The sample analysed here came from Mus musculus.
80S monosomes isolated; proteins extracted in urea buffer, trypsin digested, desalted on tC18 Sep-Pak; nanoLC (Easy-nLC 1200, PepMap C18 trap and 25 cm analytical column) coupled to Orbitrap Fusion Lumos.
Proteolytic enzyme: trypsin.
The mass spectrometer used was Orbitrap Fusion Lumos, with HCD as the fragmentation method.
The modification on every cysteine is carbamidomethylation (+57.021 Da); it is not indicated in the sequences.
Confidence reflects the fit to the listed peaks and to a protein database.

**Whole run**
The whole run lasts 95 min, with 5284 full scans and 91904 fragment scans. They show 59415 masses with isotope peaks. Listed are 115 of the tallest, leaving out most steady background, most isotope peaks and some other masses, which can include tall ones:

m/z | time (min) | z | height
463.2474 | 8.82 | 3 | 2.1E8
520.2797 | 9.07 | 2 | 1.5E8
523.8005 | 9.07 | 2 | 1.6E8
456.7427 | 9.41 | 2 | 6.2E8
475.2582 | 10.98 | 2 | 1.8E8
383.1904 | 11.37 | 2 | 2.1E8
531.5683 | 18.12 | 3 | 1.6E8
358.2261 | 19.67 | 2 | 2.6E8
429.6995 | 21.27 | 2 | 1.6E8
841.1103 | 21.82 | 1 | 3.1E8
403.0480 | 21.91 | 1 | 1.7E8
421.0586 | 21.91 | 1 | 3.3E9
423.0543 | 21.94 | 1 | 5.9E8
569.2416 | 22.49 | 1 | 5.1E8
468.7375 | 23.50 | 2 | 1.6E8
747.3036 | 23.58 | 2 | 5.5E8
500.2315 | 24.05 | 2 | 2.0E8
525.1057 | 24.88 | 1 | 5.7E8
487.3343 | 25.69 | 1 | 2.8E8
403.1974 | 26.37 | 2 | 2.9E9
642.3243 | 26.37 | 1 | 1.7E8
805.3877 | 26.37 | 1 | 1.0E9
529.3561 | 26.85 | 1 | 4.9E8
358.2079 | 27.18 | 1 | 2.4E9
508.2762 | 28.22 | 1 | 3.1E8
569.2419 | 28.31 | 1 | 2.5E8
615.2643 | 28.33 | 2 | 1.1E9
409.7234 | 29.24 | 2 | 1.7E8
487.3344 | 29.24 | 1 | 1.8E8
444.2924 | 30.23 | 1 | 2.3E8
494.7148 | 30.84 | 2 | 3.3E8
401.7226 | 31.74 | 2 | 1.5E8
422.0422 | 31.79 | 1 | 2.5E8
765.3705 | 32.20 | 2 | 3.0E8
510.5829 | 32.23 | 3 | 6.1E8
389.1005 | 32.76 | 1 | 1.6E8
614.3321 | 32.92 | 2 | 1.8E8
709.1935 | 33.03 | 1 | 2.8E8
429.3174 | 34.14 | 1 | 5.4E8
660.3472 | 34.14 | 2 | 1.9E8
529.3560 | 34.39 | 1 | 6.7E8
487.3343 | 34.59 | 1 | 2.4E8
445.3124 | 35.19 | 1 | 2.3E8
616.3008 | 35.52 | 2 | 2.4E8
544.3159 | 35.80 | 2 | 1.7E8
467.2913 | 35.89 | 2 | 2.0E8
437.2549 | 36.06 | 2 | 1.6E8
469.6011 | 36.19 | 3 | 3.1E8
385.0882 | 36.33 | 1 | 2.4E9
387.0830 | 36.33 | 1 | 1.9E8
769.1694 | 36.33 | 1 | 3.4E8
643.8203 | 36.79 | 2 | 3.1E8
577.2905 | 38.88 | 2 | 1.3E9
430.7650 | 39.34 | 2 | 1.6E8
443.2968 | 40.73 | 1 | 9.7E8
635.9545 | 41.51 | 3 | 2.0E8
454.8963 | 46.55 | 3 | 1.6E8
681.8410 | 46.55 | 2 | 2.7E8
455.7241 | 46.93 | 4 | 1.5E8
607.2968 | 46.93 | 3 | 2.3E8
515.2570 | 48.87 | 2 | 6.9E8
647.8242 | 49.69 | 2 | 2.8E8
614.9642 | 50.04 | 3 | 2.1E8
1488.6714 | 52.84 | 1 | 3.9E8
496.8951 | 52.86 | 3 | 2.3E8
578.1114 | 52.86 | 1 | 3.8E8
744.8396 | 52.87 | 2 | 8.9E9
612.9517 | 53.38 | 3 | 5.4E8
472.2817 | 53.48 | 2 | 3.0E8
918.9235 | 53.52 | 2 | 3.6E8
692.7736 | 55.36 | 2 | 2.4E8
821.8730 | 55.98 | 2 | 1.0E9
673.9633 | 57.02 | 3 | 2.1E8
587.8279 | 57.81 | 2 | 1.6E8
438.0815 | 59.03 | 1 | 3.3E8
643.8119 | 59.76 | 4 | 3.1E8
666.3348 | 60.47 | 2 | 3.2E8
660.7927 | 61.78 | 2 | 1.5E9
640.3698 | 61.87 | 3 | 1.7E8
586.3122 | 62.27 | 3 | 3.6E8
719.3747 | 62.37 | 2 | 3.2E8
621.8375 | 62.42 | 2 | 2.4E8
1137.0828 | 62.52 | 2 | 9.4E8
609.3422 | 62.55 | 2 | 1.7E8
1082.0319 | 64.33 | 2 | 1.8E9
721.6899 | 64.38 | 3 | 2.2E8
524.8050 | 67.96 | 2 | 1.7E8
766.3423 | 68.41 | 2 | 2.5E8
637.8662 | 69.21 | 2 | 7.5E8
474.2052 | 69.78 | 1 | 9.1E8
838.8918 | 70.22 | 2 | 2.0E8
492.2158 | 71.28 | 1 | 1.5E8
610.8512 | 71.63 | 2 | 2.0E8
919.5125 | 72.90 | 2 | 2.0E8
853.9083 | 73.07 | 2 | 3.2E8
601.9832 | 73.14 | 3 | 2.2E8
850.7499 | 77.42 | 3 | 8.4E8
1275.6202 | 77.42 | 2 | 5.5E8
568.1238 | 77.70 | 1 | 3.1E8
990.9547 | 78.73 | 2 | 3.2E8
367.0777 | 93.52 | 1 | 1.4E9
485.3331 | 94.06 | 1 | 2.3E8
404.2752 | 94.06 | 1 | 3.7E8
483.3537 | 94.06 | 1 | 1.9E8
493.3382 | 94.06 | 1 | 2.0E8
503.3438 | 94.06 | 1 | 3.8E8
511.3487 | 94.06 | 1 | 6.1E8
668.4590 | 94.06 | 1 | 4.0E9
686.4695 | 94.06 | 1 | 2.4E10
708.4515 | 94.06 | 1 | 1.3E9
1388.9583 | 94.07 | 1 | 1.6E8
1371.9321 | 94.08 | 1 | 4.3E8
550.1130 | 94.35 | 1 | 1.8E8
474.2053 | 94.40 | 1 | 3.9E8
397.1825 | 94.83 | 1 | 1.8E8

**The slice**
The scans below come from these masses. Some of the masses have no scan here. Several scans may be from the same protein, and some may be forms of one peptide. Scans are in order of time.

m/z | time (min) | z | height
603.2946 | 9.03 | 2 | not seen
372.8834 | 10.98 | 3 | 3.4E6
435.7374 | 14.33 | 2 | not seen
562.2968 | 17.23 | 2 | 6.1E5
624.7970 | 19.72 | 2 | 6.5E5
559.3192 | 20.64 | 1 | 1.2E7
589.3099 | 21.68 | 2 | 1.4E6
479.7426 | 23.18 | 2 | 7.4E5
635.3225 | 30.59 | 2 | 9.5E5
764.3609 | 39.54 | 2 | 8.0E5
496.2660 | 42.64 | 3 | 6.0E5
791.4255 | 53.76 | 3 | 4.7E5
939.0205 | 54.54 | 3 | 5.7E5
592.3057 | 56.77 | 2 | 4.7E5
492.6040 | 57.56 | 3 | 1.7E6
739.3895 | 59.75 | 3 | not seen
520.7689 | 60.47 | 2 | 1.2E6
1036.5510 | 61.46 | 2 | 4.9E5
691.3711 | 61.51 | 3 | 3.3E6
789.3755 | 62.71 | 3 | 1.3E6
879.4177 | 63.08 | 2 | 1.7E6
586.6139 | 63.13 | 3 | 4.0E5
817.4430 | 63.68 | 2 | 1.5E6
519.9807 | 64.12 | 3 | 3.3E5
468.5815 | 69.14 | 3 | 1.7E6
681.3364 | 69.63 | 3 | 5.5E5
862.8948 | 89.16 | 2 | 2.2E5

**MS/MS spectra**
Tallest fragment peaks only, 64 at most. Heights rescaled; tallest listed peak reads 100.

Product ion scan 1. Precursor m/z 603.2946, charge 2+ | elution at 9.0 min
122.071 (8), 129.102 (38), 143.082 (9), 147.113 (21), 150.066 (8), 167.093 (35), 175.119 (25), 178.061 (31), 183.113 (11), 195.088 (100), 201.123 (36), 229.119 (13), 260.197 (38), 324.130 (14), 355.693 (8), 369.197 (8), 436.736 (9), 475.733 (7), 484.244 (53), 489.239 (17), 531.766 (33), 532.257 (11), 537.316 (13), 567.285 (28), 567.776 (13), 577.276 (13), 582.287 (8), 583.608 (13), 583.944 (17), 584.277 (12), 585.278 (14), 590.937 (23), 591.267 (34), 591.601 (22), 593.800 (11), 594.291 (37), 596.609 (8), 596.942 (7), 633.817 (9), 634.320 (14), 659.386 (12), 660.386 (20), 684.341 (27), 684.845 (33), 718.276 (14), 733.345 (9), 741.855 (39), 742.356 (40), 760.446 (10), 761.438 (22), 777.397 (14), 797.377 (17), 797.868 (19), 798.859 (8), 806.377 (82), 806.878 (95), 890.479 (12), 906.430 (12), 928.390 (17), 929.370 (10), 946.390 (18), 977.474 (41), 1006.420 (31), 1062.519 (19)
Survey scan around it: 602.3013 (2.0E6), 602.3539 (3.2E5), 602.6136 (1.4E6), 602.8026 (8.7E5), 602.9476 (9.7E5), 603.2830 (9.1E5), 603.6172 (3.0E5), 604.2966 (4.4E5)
Putative peptide: EVAENCKDIK
Confidence: confident
Protein: Isocitrate dehydrogenase [NAD] subunit alpha, mitochondrial (Idh3a, Q9D6R2)
Fragment matches: {"y1-H2O+": 129.102, "y1+": 147.113, "a2+": 201.123, "b2+": 229.119, "y2+": 260.197, "y8++": 489.239, "precursor-H2O++": 594.291, "y6+": 777.397, "y7+": 906.430, "b8-H2O+": 928.390, "b8-NH3+": 929.370, "b8+": 946.390, "y8+": 977.474}

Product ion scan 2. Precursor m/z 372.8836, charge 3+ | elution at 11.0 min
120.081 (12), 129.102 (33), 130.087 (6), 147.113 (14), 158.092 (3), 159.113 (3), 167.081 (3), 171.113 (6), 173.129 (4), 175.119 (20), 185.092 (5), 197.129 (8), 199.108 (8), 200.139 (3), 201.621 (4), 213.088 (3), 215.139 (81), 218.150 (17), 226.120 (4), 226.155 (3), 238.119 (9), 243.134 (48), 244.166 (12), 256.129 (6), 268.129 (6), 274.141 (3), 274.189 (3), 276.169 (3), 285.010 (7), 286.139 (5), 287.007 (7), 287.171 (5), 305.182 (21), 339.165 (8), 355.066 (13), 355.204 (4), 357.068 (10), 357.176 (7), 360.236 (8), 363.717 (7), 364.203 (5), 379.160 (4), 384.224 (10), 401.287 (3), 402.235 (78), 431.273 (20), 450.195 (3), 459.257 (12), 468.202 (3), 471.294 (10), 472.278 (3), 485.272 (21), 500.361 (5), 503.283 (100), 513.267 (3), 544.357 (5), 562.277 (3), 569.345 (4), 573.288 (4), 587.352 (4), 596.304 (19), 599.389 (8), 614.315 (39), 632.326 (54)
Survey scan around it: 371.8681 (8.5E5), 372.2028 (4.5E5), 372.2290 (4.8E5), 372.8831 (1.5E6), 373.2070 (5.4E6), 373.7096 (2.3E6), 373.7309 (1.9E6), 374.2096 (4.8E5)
Putative peptide: DKESLLAGKR
Confidence: fairly confident
Protein: Plasmalemma vesicle-associated protein (Plvap, Q91VC4)
Fragment matches: {"y1-NH3+": 158.092, "y1+": 175.119, "b2-H2O+": 226.120, "y3+": 360.236, "y4+": 431.273, "y5+": 544.357, "b5+": 573.288}

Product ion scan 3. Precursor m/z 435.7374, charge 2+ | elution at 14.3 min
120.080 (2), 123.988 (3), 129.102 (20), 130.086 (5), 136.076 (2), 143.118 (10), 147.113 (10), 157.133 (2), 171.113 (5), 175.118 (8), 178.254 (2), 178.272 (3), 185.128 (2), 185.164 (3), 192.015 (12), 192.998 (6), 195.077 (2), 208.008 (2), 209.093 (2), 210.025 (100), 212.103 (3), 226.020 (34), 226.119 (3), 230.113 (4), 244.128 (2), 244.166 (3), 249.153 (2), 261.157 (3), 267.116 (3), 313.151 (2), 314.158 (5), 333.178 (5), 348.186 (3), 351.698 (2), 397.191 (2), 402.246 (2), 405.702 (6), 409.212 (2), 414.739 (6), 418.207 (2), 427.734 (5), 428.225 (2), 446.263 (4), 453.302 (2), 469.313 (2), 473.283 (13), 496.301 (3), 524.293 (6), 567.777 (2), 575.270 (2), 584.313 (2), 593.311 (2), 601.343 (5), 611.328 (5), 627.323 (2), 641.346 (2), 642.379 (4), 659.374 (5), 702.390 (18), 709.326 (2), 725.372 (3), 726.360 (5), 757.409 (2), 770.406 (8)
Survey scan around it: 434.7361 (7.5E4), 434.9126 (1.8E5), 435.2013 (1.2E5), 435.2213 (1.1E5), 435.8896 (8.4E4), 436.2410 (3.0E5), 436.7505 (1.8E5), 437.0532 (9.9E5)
Putative peptide: no confident match

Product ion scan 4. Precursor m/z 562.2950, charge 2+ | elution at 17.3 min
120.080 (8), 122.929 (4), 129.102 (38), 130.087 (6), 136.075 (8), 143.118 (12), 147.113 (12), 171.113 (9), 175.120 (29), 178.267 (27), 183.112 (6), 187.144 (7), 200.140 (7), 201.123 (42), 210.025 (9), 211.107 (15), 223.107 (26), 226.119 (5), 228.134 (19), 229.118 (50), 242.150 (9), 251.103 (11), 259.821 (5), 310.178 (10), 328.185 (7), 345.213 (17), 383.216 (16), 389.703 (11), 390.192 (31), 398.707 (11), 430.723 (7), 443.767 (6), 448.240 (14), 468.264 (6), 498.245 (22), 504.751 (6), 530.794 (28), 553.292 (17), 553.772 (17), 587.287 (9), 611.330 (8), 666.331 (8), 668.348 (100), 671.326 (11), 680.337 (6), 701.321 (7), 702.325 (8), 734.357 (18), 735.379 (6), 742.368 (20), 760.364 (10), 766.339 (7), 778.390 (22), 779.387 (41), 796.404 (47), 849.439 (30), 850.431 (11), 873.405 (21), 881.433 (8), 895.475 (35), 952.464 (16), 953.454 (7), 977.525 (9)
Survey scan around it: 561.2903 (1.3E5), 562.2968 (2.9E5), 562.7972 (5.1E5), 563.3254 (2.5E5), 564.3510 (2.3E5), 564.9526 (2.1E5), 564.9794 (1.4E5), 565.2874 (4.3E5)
Putative peptide: EVVQGIDAHR
Confidence: confident
Protein: FGGY carbohydrate kinase domain-containing protein (Fggy, A2AJL3)
Fragment matches: {"internal GI-CO": 143.118, "internal GI": 171.113, "y1+": 175.120, "internal VQ-CO": 200.140, "a2+": 201.123, "b2-H2O+": 211.107, "internal VQ": 228.134, "b2+": 229.118, "b3-H2O+": 310.178, "b3+": 328.185, "y3+": 383.216, "y7-H2O++": 389.703, "y7-NH3++": 390.192, "y7++": 398.707, "y8++": 448.240, "y4+": 498.245, "precursor-H2O++": 553.292, "y5+": 611.330, "y6+": 668.348, "y7-H2O+": 778.390, "y7-NH3+": 779.387, "y7+": 796.404, "y8+": 895.475, "y9-NH3+": 977.525}

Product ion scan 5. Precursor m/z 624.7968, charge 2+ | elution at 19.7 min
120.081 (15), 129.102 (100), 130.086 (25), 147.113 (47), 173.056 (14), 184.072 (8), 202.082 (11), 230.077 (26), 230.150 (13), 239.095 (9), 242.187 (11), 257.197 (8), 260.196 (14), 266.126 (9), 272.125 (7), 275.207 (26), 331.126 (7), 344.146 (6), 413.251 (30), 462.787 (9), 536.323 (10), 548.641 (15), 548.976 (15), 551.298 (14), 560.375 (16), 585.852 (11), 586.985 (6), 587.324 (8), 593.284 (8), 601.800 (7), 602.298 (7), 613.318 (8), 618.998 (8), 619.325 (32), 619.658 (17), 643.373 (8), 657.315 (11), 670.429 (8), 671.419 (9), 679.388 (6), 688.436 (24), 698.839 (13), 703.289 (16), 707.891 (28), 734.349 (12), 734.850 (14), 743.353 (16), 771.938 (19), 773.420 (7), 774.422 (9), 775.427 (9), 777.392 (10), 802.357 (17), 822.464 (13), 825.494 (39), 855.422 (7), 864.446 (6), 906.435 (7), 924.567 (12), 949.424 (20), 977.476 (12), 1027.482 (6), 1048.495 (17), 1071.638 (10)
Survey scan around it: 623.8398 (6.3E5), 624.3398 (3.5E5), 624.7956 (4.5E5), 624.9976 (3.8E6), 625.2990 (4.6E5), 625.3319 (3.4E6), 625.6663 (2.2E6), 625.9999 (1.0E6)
Putative peptide: (+43.01)-EVAENCKDIK
Confidence: tentative
Protein: Isocitrate dehydrogenase [NAD] subunit alpha, mitochondrial (Idh3a, Q9D6R2), if the peptide is right
Fragment matches: {"y1-H2O+": 129.102, "y1-NH3+": 130.086, "y1+": 147.113, "b1+": 173.056, "y2-H2O+": 242.187, "y2+": 260.196, "b2+": 272.125, "y6+": 777.392, "y7+": 906.435, "y8+": 977.476}

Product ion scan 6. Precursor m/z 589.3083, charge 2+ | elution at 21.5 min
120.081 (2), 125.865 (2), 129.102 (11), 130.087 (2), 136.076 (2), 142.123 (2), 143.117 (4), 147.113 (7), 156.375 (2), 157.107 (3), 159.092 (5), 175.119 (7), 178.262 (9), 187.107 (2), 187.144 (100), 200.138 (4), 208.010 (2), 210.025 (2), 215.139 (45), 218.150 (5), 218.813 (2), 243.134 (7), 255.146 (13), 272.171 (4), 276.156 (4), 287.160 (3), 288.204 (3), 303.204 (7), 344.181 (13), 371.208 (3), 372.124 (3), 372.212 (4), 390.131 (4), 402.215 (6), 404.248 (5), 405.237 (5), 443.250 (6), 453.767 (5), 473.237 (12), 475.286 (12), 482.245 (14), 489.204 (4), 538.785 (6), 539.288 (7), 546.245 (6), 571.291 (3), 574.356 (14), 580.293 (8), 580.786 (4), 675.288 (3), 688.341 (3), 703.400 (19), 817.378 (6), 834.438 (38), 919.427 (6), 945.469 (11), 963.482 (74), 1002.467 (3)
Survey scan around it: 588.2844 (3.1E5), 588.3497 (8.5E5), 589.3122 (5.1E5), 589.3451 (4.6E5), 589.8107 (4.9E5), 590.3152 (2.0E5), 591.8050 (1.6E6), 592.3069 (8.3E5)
Putative peptide: TLEMEVAKEK
Confidence: confident
Protein: Plasmalemma vesicle-associated protein (Plvap, Q91VC4)
Fragment matches: {"y1-H2O+": 129.102, "y1-NH3+": 130.087, "y1+": 147.113, "a2+": 187.144, "internal AK": 200.138, "b2+": 215.139, "internal LE": 243.134, "y2+": 276.156, "b3+": 344.181, "internal EME-H2O": 372.124, "internal EME": 390.131, "y3+": 404.248, "y8-H2O++": 473.237, "y4+": 475.286, "y8++": 482.245, "internal EMEV": 489.204, "y9++": 538.785, "y9++ isotope": 539.288, "y5+": 574.356, "y6+": 703.400, "y7+": 834.438, "y8-H2O+": 945.469, "y8+": 963.482}

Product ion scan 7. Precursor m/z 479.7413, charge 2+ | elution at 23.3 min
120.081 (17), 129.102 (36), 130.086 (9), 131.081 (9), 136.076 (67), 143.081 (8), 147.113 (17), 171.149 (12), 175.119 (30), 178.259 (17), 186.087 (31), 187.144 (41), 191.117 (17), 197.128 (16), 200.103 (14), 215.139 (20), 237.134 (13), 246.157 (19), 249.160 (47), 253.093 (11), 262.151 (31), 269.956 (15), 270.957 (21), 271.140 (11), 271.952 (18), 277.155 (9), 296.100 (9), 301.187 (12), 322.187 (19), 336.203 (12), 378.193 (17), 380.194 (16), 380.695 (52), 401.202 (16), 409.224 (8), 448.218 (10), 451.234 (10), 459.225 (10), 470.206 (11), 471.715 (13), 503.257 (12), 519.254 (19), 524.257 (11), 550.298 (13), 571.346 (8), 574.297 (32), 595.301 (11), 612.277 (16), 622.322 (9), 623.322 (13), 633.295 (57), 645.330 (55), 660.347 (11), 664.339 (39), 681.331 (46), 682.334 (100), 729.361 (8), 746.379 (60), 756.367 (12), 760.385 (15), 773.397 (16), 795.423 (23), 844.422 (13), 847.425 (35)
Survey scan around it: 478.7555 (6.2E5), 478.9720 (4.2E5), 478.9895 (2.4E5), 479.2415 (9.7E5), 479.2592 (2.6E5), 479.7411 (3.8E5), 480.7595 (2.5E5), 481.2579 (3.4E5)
Putative peptide: (+43.01)-AAQAAQEAR
Confidence: leaning
Protein: Plasmalemma vesicle-associated protein (Plvap, Q91VC4), if the peptide is right
Fragment matches: {"y1+": 175.119, "b2+": 186.087, "y2+": 246.157, "y7-H2O++": 378.193, "y4+": 503.257, "y5+": 574.297, "y6+": 645.330, "y7-NH3+": 756.367, "y7+": 773.397, "y8+": 844.422}

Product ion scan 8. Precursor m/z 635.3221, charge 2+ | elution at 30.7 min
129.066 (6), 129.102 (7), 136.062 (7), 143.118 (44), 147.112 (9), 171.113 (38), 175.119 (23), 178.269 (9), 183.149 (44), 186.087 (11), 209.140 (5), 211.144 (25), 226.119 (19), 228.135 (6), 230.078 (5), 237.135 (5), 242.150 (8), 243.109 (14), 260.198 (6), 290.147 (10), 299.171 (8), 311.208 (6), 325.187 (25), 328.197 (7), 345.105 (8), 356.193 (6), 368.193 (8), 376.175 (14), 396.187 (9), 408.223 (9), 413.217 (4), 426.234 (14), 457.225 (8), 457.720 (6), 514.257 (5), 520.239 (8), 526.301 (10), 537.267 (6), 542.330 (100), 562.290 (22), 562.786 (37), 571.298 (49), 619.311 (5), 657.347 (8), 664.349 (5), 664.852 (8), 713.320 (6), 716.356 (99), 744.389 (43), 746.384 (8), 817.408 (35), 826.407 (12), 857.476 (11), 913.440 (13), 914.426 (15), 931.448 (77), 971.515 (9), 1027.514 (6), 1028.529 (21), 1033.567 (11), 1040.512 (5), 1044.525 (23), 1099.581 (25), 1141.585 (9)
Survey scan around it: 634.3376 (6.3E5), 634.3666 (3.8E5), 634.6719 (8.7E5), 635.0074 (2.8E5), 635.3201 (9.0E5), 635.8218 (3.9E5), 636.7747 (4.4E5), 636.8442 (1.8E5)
Putative peptide: GAPLNTPVTEDR
Confidence: confident
Protein: Electron transfer flavoprotein-ubiquinone oxidoreductase, mitochondrial (Etfdh, Q921G7)
Fragment matches: {"b2+": 129.066, "y1+": 175.119, "internal PL-CO": 183.149, "internal PL": 211.144, "b3+": 226.119, "internal LN": 228.135, "y2+": 290.147, "internal PLN": 325.187, "internal PLNT": 426.234, "y8-H2O++": 457.225, "y9-NH3++": 514.257, "y4+": 520.239, "b6-NH3+": 537.267, "y10-H2O++": 562.290, "y10-NH3++": 562.786, "y10++": 571.298, "y5+": 619.311, "y6+": 716.356, "y7+": 817.408, "y8-H2O+": 913.440, "y8-NH3+": 914.426, "y8+": 931.448, "y9-NH3+": 1027.514, "y9+": 1044.525, "y10+": 1141.585}

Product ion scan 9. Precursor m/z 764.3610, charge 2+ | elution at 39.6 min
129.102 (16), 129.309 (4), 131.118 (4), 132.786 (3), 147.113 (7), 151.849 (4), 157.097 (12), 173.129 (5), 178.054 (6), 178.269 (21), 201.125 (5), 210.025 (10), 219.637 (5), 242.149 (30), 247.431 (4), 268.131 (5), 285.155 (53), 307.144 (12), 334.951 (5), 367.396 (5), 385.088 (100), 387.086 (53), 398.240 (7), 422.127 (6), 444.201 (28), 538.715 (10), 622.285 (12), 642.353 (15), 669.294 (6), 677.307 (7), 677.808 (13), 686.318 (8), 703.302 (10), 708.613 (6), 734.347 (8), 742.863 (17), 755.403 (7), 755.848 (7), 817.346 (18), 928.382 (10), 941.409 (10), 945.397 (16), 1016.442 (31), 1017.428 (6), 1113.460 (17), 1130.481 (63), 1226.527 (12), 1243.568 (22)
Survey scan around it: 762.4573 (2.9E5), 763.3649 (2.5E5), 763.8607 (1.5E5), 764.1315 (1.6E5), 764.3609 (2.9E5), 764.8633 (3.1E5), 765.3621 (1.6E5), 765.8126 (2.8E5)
Putative peptide: (+43.01)-LQINAQNCVHCK
Confidence: leaning
Protein: Electron transfer flavoprotein-ubiquinone oxidoreductase, mitochondrial (Etfdh, Q921G7), if the peptide is right
Fragment matches: {"a1+": 129.102, "y1+": 147.113, "b1+": 157.097, "internal QI": 242.149, "b2-NH3+": 268.131, "b2+": 285.155, "y2+": 307.144, "b3+": 398.240, "y3+": 444.201, "y10++": 622.285, "y11-NH3++": 677.808, "y11++": 686.318, "y5+": 703.302, "precursor-NH3++": 755.848, "y6+": 817.346, "y7-NH3+": 928.382, "y7+": 945.397, "y8+": 1016.442, "y9-NH3+": 1113.460, "y9+": 1130.481, "y10-NH3+": 1226.527, "y10+": 1243.568}

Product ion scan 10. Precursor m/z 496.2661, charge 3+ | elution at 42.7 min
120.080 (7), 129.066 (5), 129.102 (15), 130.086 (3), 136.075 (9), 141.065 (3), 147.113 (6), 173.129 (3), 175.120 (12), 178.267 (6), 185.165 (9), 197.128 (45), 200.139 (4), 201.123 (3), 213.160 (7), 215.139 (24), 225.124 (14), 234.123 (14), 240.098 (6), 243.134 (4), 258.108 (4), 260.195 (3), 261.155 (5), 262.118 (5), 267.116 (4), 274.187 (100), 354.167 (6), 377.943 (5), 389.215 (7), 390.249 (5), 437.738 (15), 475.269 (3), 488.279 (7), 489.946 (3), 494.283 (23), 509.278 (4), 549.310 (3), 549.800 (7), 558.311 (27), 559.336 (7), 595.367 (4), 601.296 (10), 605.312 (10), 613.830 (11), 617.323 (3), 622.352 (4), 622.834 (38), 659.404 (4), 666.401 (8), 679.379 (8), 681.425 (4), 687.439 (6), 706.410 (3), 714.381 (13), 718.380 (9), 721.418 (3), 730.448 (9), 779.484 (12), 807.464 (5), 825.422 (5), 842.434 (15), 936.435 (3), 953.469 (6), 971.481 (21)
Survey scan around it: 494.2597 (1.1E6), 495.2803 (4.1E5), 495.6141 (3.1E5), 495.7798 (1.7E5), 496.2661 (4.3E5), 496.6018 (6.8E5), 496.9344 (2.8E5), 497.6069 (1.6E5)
Putative peptide: ELEQLRTEVDVR
Confidence: confident
Protein: Plasmalemma vesicle-associated protein (Plvap, Q91VC4)
Fragment matches: {"y1+": 175.120, "a2+": 215.139, "b2-H2O+": 225.124, "internal EQ-H2O": 240.098, "b2+": 243.134, "internal EQ": 258.108, "y2+": 274.187, "b3-H2O+": 354.167, "y3+": 389.215, "y7++": 437.738, "y4+": 488.279, "y8++": 494.283, "y9-H2O++": 549.310, "b9++": 549.800, "y9++": 558.311, "y10-H2O++": 613.830, "y5+": 617.323, "y10++": 622.834, "y11++": 679.379, "y6+": 718.380}

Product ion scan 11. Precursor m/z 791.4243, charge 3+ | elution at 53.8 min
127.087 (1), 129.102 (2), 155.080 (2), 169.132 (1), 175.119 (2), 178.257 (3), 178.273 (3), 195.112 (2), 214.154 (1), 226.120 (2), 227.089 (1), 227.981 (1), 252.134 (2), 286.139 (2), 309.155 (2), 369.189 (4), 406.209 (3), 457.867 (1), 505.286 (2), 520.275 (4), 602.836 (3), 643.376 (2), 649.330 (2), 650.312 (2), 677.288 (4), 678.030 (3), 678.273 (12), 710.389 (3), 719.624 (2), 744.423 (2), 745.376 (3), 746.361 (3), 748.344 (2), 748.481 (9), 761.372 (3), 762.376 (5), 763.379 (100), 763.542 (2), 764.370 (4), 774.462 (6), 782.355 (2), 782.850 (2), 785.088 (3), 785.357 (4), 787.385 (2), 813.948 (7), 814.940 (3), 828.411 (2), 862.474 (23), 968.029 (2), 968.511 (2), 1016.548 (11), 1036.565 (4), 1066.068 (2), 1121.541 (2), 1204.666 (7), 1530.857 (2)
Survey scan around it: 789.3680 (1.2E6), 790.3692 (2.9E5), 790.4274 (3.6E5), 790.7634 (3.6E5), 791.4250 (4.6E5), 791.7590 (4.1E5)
Putative peptide: VSGPPPNPPPIDPASLEEFKKR
Confidence: fairly confident
Protein: Plasmalemma vesicle-associated protein (Plvap, Q91VC4)
Fragment matches: {"y1+": 175.119, "b3-H2O+": 226.120, "internal GPP": 252.134, "internal PPN": 309.155, "internal PPPN": 406.209, "internal PPPID": 520.275, "y10++": 602.836, "b7+": 649.330, "y19+++": 710.389, "y14++": 813.948, "y15++": 862.474, "y17++": 968.029, "y18++": 1016.548, "y8+": 1036.565, "y10+": 1204.666}

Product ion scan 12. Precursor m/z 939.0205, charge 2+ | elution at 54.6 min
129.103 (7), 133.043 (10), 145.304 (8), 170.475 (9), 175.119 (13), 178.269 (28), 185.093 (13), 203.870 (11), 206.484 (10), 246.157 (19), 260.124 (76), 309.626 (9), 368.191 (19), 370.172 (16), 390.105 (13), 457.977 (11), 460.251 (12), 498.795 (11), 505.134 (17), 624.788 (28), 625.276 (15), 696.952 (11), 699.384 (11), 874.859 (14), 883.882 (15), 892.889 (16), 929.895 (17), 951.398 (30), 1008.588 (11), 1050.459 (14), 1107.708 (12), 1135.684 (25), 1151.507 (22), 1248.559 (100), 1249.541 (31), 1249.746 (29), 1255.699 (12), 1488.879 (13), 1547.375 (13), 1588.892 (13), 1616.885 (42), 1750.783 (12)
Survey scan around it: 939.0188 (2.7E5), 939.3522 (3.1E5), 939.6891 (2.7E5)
Putative peptide: ILESQRLPVVNPAAQPSG at M+1
Confidence: doubtful
Protein: Plasmalemma vesicle-associated protein (Plvap, Q91VC4), if the peptide is right
Fragment matches: {"y3+": 260.124, "internal PAAQ": 368.191, "y4-H2O+": 370.172, "b10+": 1135.684, "b11+": 1249.746, "b14+": 1488.879, "b15+": 1616.885}

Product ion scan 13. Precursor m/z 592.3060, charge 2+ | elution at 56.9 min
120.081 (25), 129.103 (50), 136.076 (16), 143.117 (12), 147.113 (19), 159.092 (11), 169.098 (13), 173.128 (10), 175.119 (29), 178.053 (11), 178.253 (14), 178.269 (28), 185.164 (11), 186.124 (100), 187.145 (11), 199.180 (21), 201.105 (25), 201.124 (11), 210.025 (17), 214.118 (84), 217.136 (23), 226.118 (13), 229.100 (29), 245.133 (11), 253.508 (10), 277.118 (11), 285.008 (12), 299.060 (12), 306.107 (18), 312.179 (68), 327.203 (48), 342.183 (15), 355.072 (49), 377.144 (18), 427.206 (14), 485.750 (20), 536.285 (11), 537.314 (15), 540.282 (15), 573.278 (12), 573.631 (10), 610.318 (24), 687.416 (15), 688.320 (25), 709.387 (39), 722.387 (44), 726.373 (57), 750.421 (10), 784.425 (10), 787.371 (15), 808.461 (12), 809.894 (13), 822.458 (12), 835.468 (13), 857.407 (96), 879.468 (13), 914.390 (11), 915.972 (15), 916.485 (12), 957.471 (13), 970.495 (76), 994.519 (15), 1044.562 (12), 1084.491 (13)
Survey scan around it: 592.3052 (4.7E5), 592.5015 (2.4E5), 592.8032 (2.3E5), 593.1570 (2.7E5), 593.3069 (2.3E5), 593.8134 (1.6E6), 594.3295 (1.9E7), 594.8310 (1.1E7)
Putative peptide: NVIMWLDHR
Confidence: confident
Protein: FGGY carbohydrate kinase domain-containing protein (Fggy, A2AJL3)
Fragment matches: {"W immonium": 159.092, "y1+": 175.119, "a2+": 186.124, "b2+": 214.118, "internal IM-CO": 217.136, "internal IM": 245.133, "y2+": 312.179, "b3+": 327.203, "y3+": 427.206, "y7++": 485.750, "y5+": 726.373, "y6+": 857.407, "y7+": 970.495}

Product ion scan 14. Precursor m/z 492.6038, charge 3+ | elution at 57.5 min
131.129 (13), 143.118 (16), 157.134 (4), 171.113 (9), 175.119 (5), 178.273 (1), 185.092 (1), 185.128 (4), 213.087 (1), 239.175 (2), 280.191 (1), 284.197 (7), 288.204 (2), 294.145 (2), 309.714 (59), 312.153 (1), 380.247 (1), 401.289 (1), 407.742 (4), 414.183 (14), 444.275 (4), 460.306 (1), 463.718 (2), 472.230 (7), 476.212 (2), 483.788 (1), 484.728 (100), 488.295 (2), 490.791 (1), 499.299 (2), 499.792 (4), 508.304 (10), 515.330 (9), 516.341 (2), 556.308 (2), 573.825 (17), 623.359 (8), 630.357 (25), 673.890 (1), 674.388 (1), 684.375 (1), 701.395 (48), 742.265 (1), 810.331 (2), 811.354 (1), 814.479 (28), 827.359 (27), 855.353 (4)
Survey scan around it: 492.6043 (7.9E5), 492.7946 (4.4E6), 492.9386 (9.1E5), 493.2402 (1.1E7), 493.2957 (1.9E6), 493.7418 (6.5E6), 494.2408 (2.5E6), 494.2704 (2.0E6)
Putative peptide: ETVMQQLLTTRR
Confidence: fairly confident
Protein: Plasmalemma vesicle-associated protein (Plvap, Q91VC4)
Fragment matches: {"y1+": 175.119, "b2-H2O+": 213.087, "b3-H2O+": 312.153, "y6++": 380.247, "y7++": 444.275, "y8-H2O++": 499.299, "y8-NH3++": 499.792, "y8++": 508.304, "y9++": 573.825, "y10++": 623.359}
Probably mixed in: GLLADNLIR [z=2] - b2+ 171.113, b3+ 284.197, y2+ 288.204, y3+ 401.289, y4+ 515.330, y5+ 630.357, y6+ 701.395, y7+ 814.479

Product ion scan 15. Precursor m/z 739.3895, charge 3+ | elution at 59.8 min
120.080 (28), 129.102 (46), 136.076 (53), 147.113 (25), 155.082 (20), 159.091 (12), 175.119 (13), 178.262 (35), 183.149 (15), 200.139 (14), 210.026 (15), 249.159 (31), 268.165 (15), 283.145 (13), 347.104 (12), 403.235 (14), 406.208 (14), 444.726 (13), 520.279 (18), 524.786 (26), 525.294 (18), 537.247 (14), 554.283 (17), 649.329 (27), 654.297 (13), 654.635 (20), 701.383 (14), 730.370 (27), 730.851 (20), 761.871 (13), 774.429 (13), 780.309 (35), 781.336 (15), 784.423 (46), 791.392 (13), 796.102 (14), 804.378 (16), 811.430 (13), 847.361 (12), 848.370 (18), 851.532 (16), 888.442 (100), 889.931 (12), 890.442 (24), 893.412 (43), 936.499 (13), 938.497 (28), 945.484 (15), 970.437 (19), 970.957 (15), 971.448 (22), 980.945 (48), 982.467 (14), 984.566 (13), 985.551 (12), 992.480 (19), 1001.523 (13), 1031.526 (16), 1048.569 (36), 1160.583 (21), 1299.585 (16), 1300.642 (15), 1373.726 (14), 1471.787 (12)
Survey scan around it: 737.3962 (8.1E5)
Against scan 11, this peptide measures about 156.10 Da lighter. The peaks in common include scan 11's b7+. Moved by the same mass, divided by the ion's charge: that scan's y10+ to 1048.569 (y9+ here), y10++ to 524.786 (y9++ here), y15++ to 784.423 (y14++ here), y18++ to 938.497 (y17++ here).
Putative peptide: VSGPPPNPPPIDPASLEEFKK
Confidence: fairly confident
Protein: Plasmalemma vesicle-associated protein (Plvap, Q91VC4)
Fragment matches: {"F immonium": 120.080, "y1-H2O+": 129.102, "y1+": 147.113, "y9++": 524.786, "b7+": 649.329, "y14++": 784.423, "y17++": 938.497, "y9+": 1048.569, "y12+": 1373.726}

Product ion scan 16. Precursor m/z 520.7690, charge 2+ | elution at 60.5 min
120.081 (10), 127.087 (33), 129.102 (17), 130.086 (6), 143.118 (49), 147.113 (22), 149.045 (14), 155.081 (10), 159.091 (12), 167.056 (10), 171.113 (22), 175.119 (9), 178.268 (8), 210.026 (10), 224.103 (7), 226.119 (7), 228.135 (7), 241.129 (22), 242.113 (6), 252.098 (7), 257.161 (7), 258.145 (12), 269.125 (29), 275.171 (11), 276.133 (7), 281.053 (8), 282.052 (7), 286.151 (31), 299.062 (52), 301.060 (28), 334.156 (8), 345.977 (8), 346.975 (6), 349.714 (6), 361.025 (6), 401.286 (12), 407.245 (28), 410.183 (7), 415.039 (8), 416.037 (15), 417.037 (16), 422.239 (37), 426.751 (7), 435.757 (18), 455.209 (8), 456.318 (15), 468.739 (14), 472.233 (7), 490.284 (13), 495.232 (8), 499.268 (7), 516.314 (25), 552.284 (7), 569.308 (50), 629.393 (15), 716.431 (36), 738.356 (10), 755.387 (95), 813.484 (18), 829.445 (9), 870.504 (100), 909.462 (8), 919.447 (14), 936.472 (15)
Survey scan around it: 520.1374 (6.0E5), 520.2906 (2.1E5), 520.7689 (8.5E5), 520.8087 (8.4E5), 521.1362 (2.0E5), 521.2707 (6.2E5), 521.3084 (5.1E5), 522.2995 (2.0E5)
Putative peptide: NK(+43.01)WFFQK
Confidence: leaning
Other contenders: (+43.01)-NKWFFQK, doubtful
Protein: Large ribosomal subunit protein eL27 (Rpl27, P61358)
Fragment matches (first sequence): {"F immonium": 120.081, "y1-H2O+": 129.102, "y1-NH3+": 130.086, "y1+": 147.113, "W immonium": 159.091, "y2-H2O+": 257.161, "y2-NH3+": 258.145, "b2-NH3+": 269.125, "y2+": 275.171, "b2+": 286.151, "y3+": 422.239, "b3+": 472.233, "y4-NH3+": 552.284, "y4+": 569.308, "y5-NH3+": 738.356, "y5+": 755.387, "y6-NH3+": 909.462}

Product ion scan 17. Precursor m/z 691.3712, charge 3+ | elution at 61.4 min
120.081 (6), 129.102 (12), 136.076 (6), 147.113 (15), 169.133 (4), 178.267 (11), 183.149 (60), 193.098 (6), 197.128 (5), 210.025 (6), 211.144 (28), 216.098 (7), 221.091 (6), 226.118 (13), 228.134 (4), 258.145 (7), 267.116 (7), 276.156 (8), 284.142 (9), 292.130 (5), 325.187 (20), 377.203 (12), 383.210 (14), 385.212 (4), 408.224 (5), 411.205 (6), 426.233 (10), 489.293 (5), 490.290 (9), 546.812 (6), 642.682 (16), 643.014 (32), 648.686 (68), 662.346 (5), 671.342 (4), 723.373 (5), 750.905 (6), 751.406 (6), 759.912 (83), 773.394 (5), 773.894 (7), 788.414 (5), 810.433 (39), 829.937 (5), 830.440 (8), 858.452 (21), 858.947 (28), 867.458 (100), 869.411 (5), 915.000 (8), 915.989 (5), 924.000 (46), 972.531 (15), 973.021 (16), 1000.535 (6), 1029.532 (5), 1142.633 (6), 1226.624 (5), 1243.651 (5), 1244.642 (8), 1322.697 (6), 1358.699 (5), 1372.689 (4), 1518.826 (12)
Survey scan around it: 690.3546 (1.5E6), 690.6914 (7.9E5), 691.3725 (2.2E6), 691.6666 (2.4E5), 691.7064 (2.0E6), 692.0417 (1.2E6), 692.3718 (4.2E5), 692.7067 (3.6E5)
Relative to scan 8, the neutral mass is about 802.46 Da heavier. The peaks in common include scan 8's b3+. Shifted by that mass, divided by the ion's charge: scan 8's y4+ to 1322.697 (y11+ here), y6+ to 1518.826 (y13+ here), y10++ to 972.531 (y17++ here).
Putative peptide: GAPLNTPVTEDRFAILTEK
Confidence: confident
Protein: Electron transfer flavoprotein-ubiquinone oxidoreductase, mitochondrial (Etfdh, Q921G7)
Fragment matches: {"F immonium": 120.081, "y1-H2O+": 129.102, "y1+": 147.113, "internal PV-CO": 169.133, "internal PL-CO": 183.149, "internal PV": 197.128, "internal PL": 211.144, "internal NT": 216.098, "b3+": 226.118, "internal LN": 228.134, "y2-H2O+": 258.145, "y2+": 276.156, "internal PLN": 325.187, "y3+": 377.203, "internal PLNT": 426.233, "y8++": 489.293, "y4+": 490.290, "y9++": 546.812, "y17+++": 648.686, "y13-H2O++": 750.905, "y13-NH3++": 751.406, "y13++": 759.912, "y14++": 810.433, "y15-H2O++": 858.452, "y15-NH3++": 858.947, "y15++": 867.458, "y16-H2O++": 915.000, "y16++": 924.000, "y17++": 972.531, "y11+": 1322.697, "y13+": 1518.826}

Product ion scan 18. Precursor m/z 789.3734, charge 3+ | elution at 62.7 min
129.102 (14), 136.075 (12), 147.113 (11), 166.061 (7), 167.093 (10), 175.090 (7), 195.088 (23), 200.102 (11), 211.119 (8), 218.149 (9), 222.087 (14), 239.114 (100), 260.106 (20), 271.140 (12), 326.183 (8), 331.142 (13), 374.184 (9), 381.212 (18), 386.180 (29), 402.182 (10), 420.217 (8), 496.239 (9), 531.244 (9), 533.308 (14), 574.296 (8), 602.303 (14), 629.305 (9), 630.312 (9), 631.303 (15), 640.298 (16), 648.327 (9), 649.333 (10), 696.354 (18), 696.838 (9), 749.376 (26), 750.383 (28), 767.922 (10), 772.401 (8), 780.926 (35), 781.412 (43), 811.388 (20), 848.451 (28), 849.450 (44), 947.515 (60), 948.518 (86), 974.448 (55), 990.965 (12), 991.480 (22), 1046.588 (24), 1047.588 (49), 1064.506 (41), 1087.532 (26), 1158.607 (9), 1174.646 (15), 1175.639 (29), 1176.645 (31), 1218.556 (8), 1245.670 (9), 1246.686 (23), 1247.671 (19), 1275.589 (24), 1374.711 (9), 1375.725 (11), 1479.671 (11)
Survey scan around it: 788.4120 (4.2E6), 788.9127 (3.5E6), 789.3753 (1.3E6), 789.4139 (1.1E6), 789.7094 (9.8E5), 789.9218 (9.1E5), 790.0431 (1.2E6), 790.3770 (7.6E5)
Putative peptide: THFGGGKTTGFGMIYDSLDYAK
Confidence: confident
Protein: Small ribosomal subunit protein eS24 (Rps24, P62849)
Fragment matches: {"y1-H2O+": 129.102, "Y immonium": 136.075, "y1+": 147.113, "a2+": 211.119, "y2+": 218.149, "b2+": 239.114, "y3+": 381.212, "b3+": 386.180, "y4+": 496.239, "b13-H2O++": 631.303, "b13++": 640.298, "y6+": 696.354, "b14++": 696.838, "y7+": 811.388, "y8+": 974.448, "y19++": 990.965, "y20++": 1064.506, "y9+": 1087.532, "y10+": 1218.556, "y11+": 1275.589, "y13+": 1479.671}
Probably mixed in: AMGAAQVVVTDLSASR [z=2] - b3+ 260.106, b4+ 331.142, b5+ 402.182, y4+ 420.217, b7+ 629.305, y6+ 648.327, y7+ 749.376, y8+ 848.451, y9+ 947.515, y10+ 1046.588, y11+ 1174.646, y12+ 1245.670

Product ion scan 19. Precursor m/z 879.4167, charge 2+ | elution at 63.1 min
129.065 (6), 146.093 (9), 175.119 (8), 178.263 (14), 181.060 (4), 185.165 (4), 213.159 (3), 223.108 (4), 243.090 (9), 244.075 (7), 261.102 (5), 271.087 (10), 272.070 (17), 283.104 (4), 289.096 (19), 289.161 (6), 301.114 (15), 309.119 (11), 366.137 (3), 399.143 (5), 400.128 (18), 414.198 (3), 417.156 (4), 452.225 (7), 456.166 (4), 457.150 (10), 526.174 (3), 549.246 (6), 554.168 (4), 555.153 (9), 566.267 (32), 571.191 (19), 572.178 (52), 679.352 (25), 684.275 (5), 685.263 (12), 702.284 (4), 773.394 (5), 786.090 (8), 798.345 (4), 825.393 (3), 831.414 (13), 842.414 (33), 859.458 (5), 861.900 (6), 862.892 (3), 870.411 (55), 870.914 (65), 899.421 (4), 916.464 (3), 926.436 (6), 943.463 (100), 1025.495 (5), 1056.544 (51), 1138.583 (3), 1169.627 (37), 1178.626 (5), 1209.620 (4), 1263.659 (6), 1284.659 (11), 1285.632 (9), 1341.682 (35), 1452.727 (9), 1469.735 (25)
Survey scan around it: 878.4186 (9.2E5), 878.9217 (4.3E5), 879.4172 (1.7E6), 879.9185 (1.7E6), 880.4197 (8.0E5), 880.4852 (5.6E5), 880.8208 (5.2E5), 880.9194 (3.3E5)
Putative peptide: QCQGDLITYINYNR
Confidence: confident
Protein: Plasmalemma vesicle-associated protein (Plvap, Q91VC4)
Fragment matches: {"y1+": 175.119, "a2+": 261.102, "b2-H2O+": 271.087, "b2-NH3+": 272.070, "b2+": 289.096, "y2+": 289.161, "internal QGD": 301.114, "b3-H2O+": 399.143, "b3-NH3+": 400.128, "internal QGDL": 414.198, "b3+": 417.156, "y3+": 452.225, "b4-H2O+": 456.166, "b4-NH3+": 457.150, "y4-NH3+": 549.246, "y4+": 566.267, "b5-H2O+": 571.191, "b5-NH3+": 572.178, "y5+": 679.352, "b6-H2O+": 684.275, "b6-NH3+": 685.263, "b6+": 702.284, "b7-NH3+": 798.345, "y6-NH3+": 825.393, "y6+": 842.414, "precursor-H2O++": 870.411, "precursor-H2O++ isotope": 870.914, "y7-NH3+": 926.436, "y7+": 943.463, "y8+": 1056.544, "y9+": 1169.627, "y10+": 1284.659, "y11+": 1341.682, "y12+": 1469.735}

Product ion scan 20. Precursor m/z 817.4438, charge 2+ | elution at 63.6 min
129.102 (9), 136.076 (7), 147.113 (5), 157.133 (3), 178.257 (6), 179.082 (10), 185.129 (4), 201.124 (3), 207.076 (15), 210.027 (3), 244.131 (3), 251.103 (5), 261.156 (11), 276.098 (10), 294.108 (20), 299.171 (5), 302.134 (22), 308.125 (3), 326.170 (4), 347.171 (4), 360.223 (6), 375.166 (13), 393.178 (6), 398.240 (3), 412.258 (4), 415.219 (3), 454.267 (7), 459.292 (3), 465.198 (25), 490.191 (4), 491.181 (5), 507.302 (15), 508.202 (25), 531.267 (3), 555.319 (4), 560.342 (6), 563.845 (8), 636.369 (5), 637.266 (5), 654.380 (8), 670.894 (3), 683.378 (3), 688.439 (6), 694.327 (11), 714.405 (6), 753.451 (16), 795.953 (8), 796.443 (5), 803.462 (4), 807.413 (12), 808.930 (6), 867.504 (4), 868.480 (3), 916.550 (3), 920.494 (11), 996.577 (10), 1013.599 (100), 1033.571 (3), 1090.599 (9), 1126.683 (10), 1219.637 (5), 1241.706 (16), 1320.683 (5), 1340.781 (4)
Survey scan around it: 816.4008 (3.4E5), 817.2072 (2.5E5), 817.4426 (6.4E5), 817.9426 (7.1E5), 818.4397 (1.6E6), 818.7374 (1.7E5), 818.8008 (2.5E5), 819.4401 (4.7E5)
Putative peptide: (+43.01)-YSVDIPLDKTVVNK
Confidence: leaning
Protein: Large ribosomal subunit protein eL27 (Rpl27, P61358), if the peptide is right
Fragment matches: {"y1-H2O+": 129.102, "Y immonium": 136.076, "y1+": 147.113, "a1+": 179.082, "internal TV": 201.124, "b1+": 207.076, "y2-NH3+": 244.131, "y2+": 261.156, "b2-H2O+": 276.098, "b2+": 294.108, "internal SVD": 302.134, "internal DIP": 326.170, "y3+": 360.223, "b3-H2O+": 375.166, "b3+": 393.178, "internal SVDI": 415.219, "internal PLDK": 454.267, "y4+": 459.292, "b4-H2O+": 490.191, "y9++": 507.302, "b4+": 508.202, "y5+": 560.342, "y10++": 563.845, "internal PLDKTV": 654.380, "y12++": 670.894, "y6+": 688.439, "y13++": 714.405, "y7+": 803.462, "precursor-NH3++": 808.930, "y8+": 916.550, "y9-NH3+": 996.577, "y9+": 1013.599, "y10+": 1126.683, "y11+": 1241.706, "y12+": 1340.781}

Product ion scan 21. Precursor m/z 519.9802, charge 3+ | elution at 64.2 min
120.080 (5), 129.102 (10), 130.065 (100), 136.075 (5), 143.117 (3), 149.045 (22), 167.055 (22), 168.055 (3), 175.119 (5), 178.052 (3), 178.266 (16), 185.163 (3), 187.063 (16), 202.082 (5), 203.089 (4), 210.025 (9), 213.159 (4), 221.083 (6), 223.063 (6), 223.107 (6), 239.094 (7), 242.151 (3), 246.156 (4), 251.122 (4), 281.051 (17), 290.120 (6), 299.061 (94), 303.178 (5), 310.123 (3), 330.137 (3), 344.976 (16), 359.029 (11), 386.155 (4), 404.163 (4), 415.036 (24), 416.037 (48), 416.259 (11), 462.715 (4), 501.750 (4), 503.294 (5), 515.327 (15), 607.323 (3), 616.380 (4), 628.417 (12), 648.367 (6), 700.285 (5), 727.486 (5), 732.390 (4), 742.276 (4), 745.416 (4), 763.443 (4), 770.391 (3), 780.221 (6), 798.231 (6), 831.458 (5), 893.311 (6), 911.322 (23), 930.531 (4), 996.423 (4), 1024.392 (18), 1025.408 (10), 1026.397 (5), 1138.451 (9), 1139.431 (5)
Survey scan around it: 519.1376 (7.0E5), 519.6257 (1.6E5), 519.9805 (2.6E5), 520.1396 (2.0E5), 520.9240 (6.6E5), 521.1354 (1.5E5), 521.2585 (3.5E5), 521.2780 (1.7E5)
Putative peptide: FMKPGK(+43.01)VVLVLAGR
Confidence: doubtful
Other contenders: (+43.01)-FMKPGKVVLVLAGR, doubtful
Protein: Large ribosomal subunit protein eL27 (Rpl27, P61358), if the peptide is right
Fragment matches (first sequence): {"F immonium": 120.080, "y1+": 175.119, "a2+": 251.122, "y3+": 303.178, "y4+": 416.259, "y5+": 515.327, "y6+": 628.417, "y7+": 727.486, "b6+": 732.390, "b7+": 831.458, "b8+": 930.531}

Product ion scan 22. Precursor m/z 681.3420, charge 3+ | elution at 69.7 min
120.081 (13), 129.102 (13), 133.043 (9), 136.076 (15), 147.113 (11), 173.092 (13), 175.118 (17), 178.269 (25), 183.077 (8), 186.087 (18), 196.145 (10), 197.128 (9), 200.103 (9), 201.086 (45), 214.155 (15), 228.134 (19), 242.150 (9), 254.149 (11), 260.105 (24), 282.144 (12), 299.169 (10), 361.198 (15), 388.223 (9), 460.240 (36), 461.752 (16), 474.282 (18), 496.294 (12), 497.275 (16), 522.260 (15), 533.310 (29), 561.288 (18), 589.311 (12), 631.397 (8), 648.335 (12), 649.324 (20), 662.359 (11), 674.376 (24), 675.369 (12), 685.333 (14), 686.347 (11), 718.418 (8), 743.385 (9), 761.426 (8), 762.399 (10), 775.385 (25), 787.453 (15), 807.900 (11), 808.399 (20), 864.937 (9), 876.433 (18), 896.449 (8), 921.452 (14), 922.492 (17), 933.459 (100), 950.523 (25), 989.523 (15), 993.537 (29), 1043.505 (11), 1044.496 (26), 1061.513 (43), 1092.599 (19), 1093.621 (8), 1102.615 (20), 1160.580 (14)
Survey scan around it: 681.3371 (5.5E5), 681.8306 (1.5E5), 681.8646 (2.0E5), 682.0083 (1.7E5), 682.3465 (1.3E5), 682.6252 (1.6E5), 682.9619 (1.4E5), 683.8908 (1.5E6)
Putative peptide: (+43.01)-AAQIGAHTLSGACLDPAAFK
Confidence: doubtful
Protein: Electron transfer flavoprotein-ubiquinone oxidoreductase, mitochondrial (Etfdh, Q921G7), if the peptide is right
Fragment matches: {"F immonium": 120.081, "y1-H2O+": 129.102, "C(cam) immonium": 133.043, "y1+": 147.113, "b2+": 186.087, "y5+": 533.310, "b12++": 561.288, "y6+": 648.335, "y7+": 761.426, "b8-H2O+": 775.385, "y16++": 808.399, "y17++": 864.937, "y8+": 921.452}

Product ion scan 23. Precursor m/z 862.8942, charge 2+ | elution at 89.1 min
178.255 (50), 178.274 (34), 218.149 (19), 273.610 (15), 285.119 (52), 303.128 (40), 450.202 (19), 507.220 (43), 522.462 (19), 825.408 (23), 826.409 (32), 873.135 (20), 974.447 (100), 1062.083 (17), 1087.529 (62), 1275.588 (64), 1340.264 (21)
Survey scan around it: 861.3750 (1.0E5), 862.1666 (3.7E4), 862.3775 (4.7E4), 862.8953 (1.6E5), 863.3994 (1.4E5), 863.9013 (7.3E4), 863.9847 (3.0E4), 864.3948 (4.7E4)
Putative peptide: (+43.01)-TTGFGMIYDSLDYAK
Confidence: tentative
Protein: Small ribosomal subunit protein eS24 (Rps24, P62849), if the peptide is right
Fragment matches: {"y2+": 218.149, "b3-H2O+": 285.119, "b3+": 303.128, "b4+": 450.202, "b5+": 507.220, "y8+": 974.447, "y9+": 1087.529, "y11+": 1275.588}

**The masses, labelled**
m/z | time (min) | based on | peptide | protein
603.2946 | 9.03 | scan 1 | EVAENCKDIK | Idh3a
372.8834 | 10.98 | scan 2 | DKESLLAGKR | Plvap
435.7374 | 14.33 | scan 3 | unassigned | -
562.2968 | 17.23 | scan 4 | EVVQGIDAHR | Fggy
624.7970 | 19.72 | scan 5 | (+43.01)-EVAENCKDIK (only a guess) | Idh3a, if the peptide is right
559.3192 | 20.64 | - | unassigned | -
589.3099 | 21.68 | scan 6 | TLEMEVAKEK | Plvap
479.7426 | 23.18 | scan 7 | (+43.01)-AAQAAQEAR (uncertain) | Plvap, if the peptide is right
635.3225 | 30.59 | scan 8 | GAPLNTPVTEDR | Etfdh
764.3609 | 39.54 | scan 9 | (+43.01)-LQINAQNCVHCK (uncertain) | Etfdh, if the peptide is right
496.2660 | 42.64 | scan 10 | ELEQLRTEVDVR | Plvap
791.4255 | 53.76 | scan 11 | VSGPPPNPPPIDPASLEEFKKR | Plvap
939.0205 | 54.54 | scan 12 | ILESQRLPVVNPAAQPSG at M+1 (only a guess) | Plvap, if the peptide is right
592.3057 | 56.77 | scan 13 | NVIMWLDHR | Fggy
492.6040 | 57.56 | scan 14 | ETVMQQLLTTRR | Plvap
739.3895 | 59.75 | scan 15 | VSGPPPNPPPIDPASLEEFKK | Plvap
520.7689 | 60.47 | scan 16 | NK(+43.01)WFFQK (site uncertain) | Rpl27
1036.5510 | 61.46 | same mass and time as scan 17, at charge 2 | GAPLNTPVTEDRFAILTEK | Etfdh
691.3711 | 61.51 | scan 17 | GAPLNTPVTEDRFAILTEK | Etfdh
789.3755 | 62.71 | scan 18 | THFGGGKTTGFGMIYDSLDYAK | Rps24
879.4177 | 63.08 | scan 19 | QCQGDLITYINYNR | Plvap
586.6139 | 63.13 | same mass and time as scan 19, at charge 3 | QCQGDLITYINYNR | Plvap
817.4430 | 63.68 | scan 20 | (+43.01)-YSVDIPLDKTVVNK (uncertain) | Rpl27, if the peptide is right
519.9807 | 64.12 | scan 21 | FMKPGK(+43.01)VVLVLAGR (only a guess) | Rpl27, if the peptide is right
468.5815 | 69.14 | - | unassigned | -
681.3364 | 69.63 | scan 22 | (+43.01)-AAQIGAHTLSGACLDPAAFK (only a guess) | Etfdh, if the peptide is right
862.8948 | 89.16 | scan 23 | (+43.01)-TTGFGMIYDSLDYAK (only a guess) | Rps24, if the peptide is right

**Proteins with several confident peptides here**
- Scans 2, 6, 10, 11, 14, 15 and 19: 7 peptides of Plasmalemma vesicle-associated protein (Plvap, Q91VC4). These scans cover residues 95-106, 117-130, 166-175, 181-190, 368-379 and 399-420 of its 438 residues. Scans 7 and 12 may belong here too.
- Scans 4 and 13: 2 peptides of FGGY carbohydrate kinase domain-containing protein (Fggy, A2AJL3). These scans cover residues 69-78 and 111-119 of its 552 residues.
- Scans 8 and 17: 2 peptides of Electron transfer flavoprotein-ubiquinone oxidoreductase, mitochondrial (Etfdh, Q921G7). These scans cover residues 134-152 of its 616 residues. Scans 9 and 22 may belong here too.